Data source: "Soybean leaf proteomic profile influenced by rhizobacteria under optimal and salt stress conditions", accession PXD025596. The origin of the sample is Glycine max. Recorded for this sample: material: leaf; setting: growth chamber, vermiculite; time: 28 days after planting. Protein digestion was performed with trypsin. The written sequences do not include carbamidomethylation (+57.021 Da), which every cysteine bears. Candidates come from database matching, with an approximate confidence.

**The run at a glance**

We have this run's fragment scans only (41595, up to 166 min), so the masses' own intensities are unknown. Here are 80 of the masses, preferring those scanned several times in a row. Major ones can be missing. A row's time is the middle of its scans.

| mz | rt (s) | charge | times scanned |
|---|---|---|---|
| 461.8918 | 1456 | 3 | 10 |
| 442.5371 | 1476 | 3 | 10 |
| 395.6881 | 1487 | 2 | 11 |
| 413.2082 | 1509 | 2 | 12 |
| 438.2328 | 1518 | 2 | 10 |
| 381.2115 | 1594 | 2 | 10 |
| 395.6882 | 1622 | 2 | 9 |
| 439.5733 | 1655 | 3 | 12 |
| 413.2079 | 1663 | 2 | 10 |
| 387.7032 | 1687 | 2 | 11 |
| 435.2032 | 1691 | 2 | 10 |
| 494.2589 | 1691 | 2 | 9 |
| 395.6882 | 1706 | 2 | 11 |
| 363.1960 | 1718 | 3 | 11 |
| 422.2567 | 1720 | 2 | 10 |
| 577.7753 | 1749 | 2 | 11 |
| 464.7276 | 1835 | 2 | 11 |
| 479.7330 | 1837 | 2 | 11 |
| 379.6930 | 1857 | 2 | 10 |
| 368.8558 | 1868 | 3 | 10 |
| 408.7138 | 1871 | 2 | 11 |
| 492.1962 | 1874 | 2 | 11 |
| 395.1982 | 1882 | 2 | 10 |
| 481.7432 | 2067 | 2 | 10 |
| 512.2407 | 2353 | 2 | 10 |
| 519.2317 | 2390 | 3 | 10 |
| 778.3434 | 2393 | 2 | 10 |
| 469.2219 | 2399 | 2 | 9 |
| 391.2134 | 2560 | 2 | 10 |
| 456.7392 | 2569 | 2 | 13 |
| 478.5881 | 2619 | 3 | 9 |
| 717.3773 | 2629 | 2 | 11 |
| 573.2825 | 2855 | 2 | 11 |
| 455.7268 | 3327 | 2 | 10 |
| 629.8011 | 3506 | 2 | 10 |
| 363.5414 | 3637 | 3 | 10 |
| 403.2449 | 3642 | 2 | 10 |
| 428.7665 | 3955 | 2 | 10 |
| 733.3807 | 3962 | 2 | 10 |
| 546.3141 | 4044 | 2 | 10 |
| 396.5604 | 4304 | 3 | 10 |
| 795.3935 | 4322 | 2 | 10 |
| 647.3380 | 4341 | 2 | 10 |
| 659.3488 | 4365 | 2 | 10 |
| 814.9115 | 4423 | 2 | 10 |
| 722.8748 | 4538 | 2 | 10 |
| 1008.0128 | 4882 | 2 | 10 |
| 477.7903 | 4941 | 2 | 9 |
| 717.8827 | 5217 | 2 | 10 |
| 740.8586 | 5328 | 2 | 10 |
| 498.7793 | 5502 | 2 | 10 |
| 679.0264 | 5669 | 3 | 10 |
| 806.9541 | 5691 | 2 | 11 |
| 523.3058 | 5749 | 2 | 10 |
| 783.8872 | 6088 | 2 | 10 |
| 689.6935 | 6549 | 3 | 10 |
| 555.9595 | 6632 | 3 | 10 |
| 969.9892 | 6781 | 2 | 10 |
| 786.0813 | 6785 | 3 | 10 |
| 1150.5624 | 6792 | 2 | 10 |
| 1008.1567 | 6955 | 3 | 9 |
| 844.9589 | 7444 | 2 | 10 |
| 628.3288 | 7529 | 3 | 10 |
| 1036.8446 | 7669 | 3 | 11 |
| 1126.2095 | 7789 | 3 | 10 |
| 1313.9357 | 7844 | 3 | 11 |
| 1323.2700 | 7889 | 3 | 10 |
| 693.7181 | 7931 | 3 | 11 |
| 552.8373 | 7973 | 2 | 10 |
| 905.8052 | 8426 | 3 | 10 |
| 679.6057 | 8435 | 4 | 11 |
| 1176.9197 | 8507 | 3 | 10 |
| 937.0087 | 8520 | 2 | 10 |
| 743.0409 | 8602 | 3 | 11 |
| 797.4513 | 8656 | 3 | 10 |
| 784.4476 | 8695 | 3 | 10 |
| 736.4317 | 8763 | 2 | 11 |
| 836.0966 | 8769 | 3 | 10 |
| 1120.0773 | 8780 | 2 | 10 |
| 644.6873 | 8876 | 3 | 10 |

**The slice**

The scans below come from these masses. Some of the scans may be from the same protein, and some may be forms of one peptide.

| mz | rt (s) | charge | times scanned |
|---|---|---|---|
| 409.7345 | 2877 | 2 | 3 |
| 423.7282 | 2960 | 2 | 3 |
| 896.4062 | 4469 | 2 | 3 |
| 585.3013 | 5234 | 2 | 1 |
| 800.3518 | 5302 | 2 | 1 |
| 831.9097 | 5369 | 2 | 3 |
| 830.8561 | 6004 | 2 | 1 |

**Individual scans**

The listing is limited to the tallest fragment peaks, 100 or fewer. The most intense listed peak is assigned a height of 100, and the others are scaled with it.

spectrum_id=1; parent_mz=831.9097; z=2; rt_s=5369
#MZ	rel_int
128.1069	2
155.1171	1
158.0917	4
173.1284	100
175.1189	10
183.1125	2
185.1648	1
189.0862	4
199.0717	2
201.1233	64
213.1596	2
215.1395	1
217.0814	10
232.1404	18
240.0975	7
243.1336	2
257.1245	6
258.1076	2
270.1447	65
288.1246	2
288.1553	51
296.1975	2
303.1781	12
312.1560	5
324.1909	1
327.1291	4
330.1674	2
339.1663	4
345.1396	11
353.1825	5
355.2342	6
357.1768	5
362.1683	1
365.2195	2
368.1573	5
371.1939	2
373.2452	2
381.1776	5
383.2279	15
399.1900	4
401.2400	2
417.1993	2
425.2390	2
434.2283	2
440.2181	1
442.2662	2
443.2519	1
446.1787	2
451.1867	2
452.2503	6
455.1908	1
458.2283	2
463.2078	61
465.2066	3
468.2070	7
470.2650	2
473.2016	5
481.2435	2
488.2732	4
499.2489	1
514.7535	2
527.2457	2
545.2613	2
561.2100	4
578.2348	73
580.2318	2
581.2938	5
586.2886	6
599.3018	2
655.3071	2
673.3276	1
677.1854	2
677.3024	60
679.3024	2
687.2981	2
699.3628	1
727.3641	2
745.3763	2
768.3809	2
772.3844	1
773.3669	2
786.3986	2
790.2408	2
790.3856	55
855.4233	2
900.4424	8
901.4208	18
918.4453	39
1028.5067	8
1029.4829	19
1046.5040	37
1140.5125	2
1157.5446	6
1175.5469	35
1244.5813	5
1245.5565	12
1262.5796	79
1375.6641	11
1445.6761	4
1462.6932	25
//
Best candidate: SISLSEQQLVDCAGR - 0.99
Source protein: Cysteine proteinase (LOC100170694, I1MHG0)
Annotated peaks:
ion	m/z
y1-NH3	158.09
a2	173.13
y1	175.12
b2-H2O	183.11
internal LV-CO	185.16
internal SE-CO	189.09
internal SE-H2O	199.07
b2	201.12
internal LV	213.16
internal SE	217.08
y2	232.14
internal EQ-H2O	240.10
internal QQ	257.12
internal EQ	258.11
b3-H2O	270.14
b3	288.16
y3	303.18
internal LSE-H2O	312.16
internal SEQ-H2O	327.13
internal LSE	330.17
internal SEQ	345.14
a4	373.25
b4-H2O	383.23
b4	401.24
internal SLSE	417.20
y4-NH3	446.18
y4	463.21
b5-H2O	470.27
internal SEQQ	473.20
b5	488.27
internal EQQL	499.25
y9-H2O++	514.75
y5-NH3	561.21
y5	578.23
b6-H2O	599.30
y6	677.30
b7-H2O	727.36
b7	745.38
y7-H2O	772.38
y7-NH3	773.37
y7	790.39
b8-H2O	855.42
y8-H2O	900.44
y8-NH3	901.42
y8	918.45
y9-NH3	1029.48
y9	1046.50
y10-H2O	1157.54
y10	1175.55
y11-NH3	1245.56
y11	1262.58
y12	1375.66
y13-NH3	1445.68
y13	1462.69

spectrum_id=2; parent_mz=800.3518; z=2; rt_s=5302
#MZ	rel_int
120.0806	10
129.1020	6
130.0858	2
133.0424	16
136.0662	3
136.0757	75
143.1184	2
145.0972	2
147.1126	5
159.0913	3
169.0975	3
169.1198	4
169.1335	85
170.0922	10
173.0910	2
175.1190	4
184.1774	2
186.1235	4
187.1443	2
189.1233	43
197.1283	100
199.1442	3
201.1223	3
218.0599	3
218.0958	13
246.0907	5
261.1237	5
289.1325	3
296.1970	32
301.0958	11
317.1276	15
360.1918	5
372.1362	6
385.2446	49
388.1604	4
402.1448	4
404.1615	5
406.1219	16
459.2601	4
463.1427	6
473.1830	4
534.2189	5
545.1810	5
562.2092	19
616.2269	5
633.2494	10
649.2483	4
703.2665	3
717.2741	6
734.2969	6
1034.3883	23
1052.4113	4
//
Best candidate: NMCGVATCASYPVVA - 0.99
Source protein: Cysteine proteinase (LOC100170694, I1MHG0)
Annotated peaks:
ion	m/z
C(cam) immonium	133.04
Y immonium	136.08
internal AT-CO	145.10
internal PV-CO	169.13
internal AT	173.09
y2	189.12
internal PV	197.13
internal VV	199.14
internal CG	218.06
a2	218.10
b2	246.09
internal YP	261.12
internal PVV	296.20
internal CGV	317.13
internal YPV	360.19
y4	385.24
internal ATCA	404.16
b3	406.12
internal YPVV	459.26
b4	463.14
a5	534.22
b5-NH3	545.18
b5	562.21
b6-NH3	616.23
b6	633.25
b7-NH3	717.27
b7	734.30
b10-H2O	1034.39

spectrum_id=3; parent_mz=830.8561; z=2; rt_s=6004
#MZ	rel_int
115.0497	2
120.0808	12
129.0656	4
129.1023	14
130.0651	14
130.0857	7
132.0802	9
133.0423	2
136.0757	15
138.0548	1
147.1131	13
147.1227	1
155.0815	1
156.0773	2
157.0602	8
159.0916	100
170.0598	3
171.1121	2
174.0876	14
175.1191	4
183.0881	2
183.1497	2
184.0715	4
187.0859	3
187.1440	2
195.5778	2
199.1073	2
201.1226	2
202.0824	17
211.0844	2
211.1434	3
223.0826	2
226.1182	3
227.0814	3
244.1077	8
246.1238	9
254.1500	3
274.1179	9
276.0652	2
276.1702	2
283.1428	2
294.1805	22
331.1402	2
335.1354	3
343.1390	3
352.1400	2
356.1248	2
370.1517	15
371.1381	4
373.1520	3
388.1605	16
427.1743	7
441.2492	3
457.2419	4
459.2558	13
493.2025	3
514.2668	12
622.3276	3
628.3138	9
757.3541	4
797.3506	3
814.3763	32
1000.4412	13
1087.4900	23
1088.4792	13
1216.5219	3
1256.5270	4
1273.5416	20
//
Best candidate: NSWGESWGENGYFK - 0.99
Source protein: Cysteine proteinase (LOC100170694, I1MHG0)
Annotated peaks:
ion	m/z
F immonium	120.08
y1-H2O	129.10
y1-NH3	130.09
Y immonium	136.08
y1	147.11
W immonium	159.09
a2	174.09
b2-H2O	184.07
b2	202.08
internal WG	244.11
internal SW-CO	246.12
internal SW	274.12
y2-H2O	276.17
y2	294.18
internal SWG	331.14
internal NGY	335.14
b3-H2O	370.15
b3-NH3	371.14
internal WGE	373.15
b3	388.16
b4-H2O	427.17
y3	457.24
y4	514.27
y5	628.31
y6	757.35
y7-NH3	797.35
y7	814.38
y8	1000.44
y9	1087.49
y10	1216.52
y11-NH3	1256.53
y11	1273.54

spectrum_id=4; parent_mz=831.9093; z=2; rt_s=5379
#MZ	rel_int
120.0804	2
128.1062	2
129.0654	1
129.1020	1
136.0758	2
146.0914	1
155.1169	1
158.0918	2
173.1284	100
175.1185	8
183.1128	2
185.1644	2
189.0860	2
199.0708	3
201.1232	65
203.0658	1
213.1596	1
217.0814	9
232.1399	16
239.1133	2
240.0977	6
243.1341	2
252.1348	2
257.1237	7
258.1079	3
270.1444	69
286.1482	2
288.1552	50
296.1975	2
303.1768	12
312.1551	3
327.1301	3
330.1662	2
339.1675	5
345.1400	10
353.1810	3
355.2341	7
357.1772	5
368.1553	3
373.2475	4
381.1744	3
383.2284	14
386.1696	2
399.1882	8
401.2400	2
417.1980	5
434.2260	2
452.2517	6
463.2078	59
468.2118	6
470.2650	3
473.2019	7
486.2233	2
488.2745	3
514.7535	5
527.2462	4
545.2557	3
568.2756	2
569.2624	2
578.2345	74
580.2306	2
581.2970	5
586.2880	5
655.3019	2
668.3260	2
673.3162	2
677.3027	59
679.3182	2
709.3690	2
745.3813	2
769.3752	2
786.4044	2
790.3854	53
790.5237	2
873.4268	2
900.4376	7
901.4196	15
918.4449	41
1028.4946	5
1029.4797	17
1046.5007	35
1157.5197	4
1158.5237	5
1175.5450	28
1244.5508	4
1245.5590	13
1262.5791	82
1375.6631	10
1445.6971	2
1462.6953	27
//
The same precursor as scan 1 and at about the same time. Shared peaks include scan 1's y6, y7, y8, y9, y10, y11, y12 and y13.
Best candidate: SISLSEQQLVDCAGR - 0.99
Source protein: Cysteine proteinase (LOC100170694, I1MHG0)
Annotated peaks:
ion	m/z
internal AG	129.07
y1-NH3	158.09
a2	173.13
y1	175.12
b2-H2O	183.11
internal LV-CO	185.16
internal SE-CO	189.09
internal SE-H2O	199.07
b2	201.12
internal LV	213.16
internal SE	217.08
y2	232.14
internal EQ-H2O	240.10
internal QQ	257.12
internal EQ	258.11
b3-H2O	270.14
y3-NH3	286.15
b3	288.16
y3	303.18
internal LSE-H2O	312.16
internal SEQ-H2O	327.13
internal LSE	330.17
internal SEQ	345.14
internal EQQ-H2O	368.16
b4-H2O	383.23
internal EQQ	386.17
b4	401.24
internal SLSE	417.20
y4	463.21
b5-H2O	470.27
internal SEQQ	473.20
b5	488.27
y9-H2O++	514.75
y5	578.23
y6	677.30
y7	790.39
b8	873.43
y8-H2O	900.44
y8-NH3	901.42
y8	918.44
y9-H2O	1028.49
y9-NH3	1029.48
y9	1046.50
y10-NH3	1158.52
y10	1175.55
y11-NH3	1245.56
y11	1262.58
y12	1375.66
y13	1462.70

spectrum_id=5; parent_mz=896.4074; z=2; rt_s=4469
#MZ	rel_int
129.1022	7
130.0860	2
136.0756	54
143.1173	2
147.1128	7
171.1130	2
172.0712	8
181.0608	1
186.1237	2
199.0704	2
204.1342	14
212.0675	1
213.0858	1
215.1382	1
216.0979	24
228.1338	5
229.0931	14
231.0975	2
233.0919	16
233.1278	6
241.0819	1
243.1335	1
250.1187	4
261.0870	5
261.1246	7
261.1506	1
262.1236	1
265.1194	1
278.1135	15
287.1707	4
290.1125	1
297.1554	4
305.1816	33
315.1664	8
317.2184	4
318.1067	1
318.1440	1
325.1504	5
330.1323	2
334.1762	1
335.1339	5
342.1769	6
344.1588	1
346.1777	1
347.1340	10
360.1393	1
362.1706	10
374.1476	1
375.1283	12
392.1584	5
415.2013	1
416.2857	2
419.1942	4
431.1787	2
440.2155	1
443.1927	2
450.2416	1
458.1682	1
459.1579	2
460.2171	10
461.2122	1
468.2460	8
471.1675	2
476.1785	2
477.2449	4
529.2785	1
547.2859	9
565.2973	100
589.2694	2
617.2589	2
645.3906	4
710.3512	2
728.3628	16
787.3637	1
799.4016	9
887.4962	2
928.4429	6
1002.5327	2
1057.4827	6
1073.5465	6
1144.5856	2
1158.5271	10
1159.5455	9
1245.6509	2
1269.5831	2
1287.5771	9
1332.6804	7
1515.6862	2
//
Best candidate: YNGGLETEEAYPYTGK - 0.99
Source protein: Cysteine proteinase (LOC100170694, I1MHG0)
Annotated peaks:
ion	m/z
y1-H2O	129.10
y1-NH3	130.09
Y immonium	136.08
internal GL-CO	143.12
y1	147.11
internal GL	171.11
internal NG	172.07
y2-H2O	186.12
y2	204.13
internal ET-H2O	213.09
internal LE-CO	215.14
internal GGL	228.13
internal NGG	229.09
internal ET	231.10
internal YP-CO	233.13
internal LE	243.13
a2	250.12
b2-NH3	261.09
internal YP	261.12
internal YT	265.12
b2	278.11
y3-H2O	287.17
y3	305.18
b3-NH3	318.11
internal EEA	330.13
b3	335.13
internal NGGL	342.18
internal PYT-H2O	344.16
internal ETE	360.14
internal PYT	362.17
b4-H2O	374.15
b4-NH3	375.13
b4	392.16
internal PYTG	419.19
internal TEEA	431.18
y4	468.25
y5-H2O	547.29
y5	565.30
b6-NH3	617.26
y6-H2O	710.35
y6	728.36
y7	799.40
y8	928.44
y9	1057.48
y10	1158.53
y11	1287.58

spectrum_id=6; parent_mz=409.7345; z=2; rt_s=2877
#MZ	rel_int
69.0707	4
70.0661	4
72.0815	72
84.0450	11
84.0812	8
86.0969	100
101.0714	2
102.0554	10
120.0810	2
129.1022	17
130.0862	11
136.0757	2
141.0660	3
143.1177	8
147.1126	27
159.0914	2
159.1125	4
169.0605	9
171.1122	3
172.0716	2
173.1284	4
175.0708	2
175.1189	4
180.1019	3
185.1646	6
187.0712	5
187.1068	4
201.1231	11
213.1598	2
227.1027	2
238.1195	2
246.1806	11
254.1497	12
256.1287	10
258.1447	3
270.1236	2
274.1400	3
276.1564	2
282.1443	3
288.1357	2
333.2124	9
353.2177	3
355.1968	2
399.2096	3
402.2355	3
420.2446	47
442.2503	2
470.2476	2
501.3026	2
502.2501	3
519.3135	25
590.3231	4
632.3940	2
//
Best candidate: EGIVSSVK - 0.99
Source protein: a variant or close relative of Cysteine proteinase (LOC100170694, I1MHG0)
Annotated peaks:
ion	m/z
V immonium	72.08
E-H2O immonium	84.05
K-NH3 immonium	84.08
L/I immonium	86.10
a1	102.06
y1-H2O	129.10
y1-NH3	130.09
internal GI-CO	143.12
y1	147.11
internal VS-CO	159.11
b2-H2O	169.06
internal GI	171.11
internal SS	175.07
internal IV-CO	185.16
b2	187.07
internal VS	187.11
internal IV	213.16
y2	246.18
internal VSS-H2O	256.13
internal VSS	274.14
b3-H2O	282.14
y3	333.21
y4-H2O	402.24
y4	420.24
y5-H2O	501.30
y5	519.31
y6	632.39

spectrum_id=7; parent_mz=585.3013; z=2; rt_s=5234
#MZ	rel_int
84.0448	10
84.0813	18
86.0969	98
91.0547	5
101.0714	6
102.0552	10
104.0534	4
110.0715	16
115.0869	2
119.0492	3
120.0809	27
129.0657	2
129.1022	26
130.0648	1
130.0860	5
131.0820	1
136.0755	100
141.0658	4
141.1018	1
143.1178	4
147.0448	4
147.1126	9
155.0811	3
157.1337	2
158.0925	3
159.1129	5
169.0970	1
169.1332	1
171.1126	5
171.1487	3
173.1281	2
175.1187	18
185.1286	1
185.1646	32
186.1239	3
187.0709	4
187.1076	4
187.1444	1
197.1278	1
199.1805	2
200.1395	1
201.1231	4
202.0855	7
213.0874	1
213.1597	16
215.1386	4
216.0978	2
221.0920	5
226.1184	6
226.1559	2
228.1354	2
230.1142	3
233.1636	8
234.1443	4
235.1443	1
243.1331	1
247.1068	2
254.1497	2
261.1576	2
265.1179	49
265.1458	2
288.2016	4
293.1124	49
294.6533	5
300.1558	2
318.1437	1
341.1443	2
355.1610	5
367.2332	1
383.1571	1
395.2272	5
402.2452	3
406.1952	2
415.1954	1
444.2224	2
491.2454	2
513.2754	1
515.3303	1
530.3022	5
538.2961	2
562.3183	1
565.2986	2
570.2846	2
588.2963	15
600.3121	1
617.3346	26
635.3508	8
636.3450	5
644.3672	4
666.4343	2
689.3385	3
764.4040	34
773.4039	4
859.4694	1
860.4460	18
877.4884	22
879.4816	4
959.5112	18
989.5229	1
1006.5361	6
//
Best candidate: YEIFSQNLR - 0.99
Source protein: Cysteine proteinase (LOC100170694, I1MHG0)
Annotated peaks:
ion	m/z
E-H2O immonium	84.04
L/I immonium	86.10
Q immonium	101.07
E immonium	102.06
F immonium	120.08
Y immonium	136.08
y1-NH3	158.09
y1	175.12
internal NL-CO	200.14
internal EI-CO	215.14
internal SQ	216.10
internal NL	228.14
internal IF-CO	233.16
internal EI	243.13
internal IF	261.16
a2	265.12
y2	288.20
b2	293.11
y3	402.25
b3	406.20
y4-NH3	513.28
y4	530.30
y5-NH3	600.31
y5	617.33
y6	764.40
y7-H2O	859.47
y7	877.49
y8	1006.54

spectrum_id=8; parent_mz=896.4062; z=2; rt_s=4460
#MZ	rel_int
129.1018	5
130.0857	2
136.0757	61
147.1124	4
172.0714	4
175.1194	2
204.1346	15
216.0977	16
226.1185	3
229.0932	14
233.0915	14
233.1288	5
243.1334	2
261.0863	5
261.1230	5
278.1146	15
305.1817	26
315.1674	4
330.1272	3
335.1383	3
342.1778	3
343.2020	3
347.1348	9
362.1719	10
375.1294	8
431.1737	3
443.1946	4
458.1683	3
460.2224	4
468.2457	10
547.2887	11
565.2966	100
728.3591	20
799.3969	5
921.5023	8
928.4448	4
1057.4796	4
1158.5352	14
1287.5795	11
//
The same precursor as scan 5 and at about the same time. Recurring here: that scan's y4, y5, y6, y7, y8, y9, y10 and y11.
Best candidate: YNGGLETEEAYPYTGK - 0.99
Source protein: Cysteine proteinase (LOC100170694, I1MHG0)
Annotated peaks:
ion	m/z
y1-H2O	129.10
y1-NH3	130.09
Y immonium	136.08
y1	147.11
internal NG	172.07
y2	204.13
internal NGG	229.09
internal YP-CO	233.13
internal LE	243.13
b2-NH3	261.09
internal YP	261.12
b2	278.11
y3	305.18
internal EEA	330.13
b3	335.14
internal NGGL	342.18
internal PYT	362.17
b4-NH3	375.13
y4	468.25
y5-H2O	547.29
y5	565.30
y6	728.36
y7	799.40
y8	928.44
y9	1057.48
y10	1158.54
y11	1287.58

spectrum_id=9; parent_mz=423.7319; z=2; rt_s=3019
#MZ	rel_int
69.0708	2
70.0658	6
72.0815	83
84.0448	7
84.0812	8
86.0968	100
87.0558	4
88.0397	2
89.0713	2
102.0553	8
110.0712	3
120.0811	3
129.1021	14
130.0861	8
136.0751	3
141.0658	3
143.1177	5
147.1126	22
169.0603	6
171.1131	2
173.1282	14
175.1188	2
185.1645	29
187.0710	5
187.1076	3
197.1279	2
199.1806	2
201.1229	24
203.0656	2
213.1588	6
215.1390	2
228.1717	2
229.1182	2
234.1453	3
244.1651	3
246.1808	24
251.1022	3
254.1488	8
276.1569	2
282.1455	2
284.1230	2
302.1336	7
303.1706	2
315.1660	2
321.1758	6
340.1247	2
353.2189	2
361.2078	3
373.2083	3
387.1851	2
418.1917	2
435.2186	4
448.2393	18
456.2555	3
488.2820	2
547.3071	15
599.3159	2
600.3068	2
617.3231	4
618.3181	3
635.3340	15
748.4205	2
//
Best candidate: EGIVSDVK - 0.99
Source protein: Cysteine proteinase (LOC100170694, I1MHG0)
Annotated peaks:
ion	m/z
V immonium	72.08
E-H2O immonium	84.04
K-NH3 immonium	84.08
L/I immonium	86.10
D immonium	88.04
a1	102.06
y1-H2O	129.10
y1-NH3	130.09
internal GI-CO	143.12
y1	147.11
b2-H2O	169.06
internal GI	171.11
b2	187.07
internal VS	187.11
internal SD	203.07
y2-H2O	228.17
y2	246.18
b3-H2O	282.15
internal VSD-H2O	284.12
internal VSD	302.13
y3	361.21
y4	448.24
y5	547.31
Apparently also in the isolation window: VLSLNSSK (2+, m/z 424.25): b2 213.16, y2 234.15, y3 321.18, y4 435.22, y6 635.33, y7 748.42

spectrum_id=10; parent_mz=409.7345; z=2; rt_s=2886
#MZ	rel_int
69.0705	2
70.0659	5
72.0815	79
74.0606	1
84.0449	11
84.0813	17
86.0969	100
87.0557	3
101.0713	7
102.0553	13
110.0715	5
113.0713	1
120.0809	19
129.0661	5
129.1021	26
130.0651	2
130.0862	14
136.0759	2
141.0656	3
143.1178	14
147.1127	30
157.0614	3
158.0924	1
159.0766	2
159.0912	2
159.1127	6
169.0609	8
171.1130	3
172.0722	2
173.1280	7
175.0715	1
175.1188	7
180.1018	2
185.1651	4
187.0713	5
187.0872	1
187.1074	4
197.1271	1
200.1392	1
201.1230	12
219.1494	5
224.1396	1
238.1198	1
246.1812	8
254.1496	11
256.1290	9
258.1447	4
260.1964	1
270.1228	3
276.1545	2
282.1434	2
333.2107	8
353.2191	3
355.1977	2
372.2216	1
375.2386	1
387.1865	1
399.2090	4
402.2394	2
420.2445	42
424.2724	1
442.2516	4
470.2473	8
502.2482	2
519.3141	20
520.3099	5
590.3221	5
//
The same precursor as scan 6 and at about the same time. Recurring here: scan 6's b2, y1, y2, y3, y4 and y5.
Best candidate: EGIVSSVK - 0.99
Source protein: a variant or close relative of Cysteine proteinase (LOC100170694, I1MHG0)
Annotated peaks:
ion	m/z
V immonium	72.08
E-H2O immonium	84.04
K-NH3 immonium	84.08
L/I immonium	86.10
a1	102.06
y1-H2O	129.10
y1-NH3	130.09
internal GI-CO	143.12
y1	147.11
internal SS-H2O	157.06
a2	159.08
internal VS-CO	159.11
b2-H2O	169.06
internal GI	171.11
internal SS	175.07
b2	187.07
internal VS	187.11
y2	246.18
b3-H2O	282.14
y3	333.21
y4	420.24
y5	519.31

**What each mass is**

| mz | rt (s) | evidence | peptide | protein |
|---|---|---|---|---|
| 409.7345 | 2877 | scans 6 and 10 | EGIVSSVK | a variant or close relative of Cysteine proteinase (I1MHG0) |
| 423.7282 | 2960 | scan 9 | EGIVSDVK | Cysteine proteinase (I1MHG0) |
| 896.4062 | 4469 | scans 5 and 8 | YNGGLETEEAYPYTGK | Cysteine proteinase (I1MHG0) |
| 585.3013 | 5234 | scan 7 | YEIFSQNLR | Cysteine proteinase (I1MHG0) |
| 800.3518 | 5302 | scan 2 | NMCGVATCASYPVVA | Cysteine proteinase (I1MHG0) |
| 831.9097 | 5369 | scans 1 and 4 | SISLSEQQLVDCAGR | Cysteine proteinase (I1MHG0) |
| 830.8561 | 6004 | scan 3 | NSWGESWGENGYFK | Cysteine proteinase (I1MHG0) |

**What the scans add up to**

- Scans 1, 2, 3, 4, 5, 6, 7, 8, 9 and 10: 7 peptides of Cysteine proteinase (LOC100170694, I1MHG0) or of its close relatives.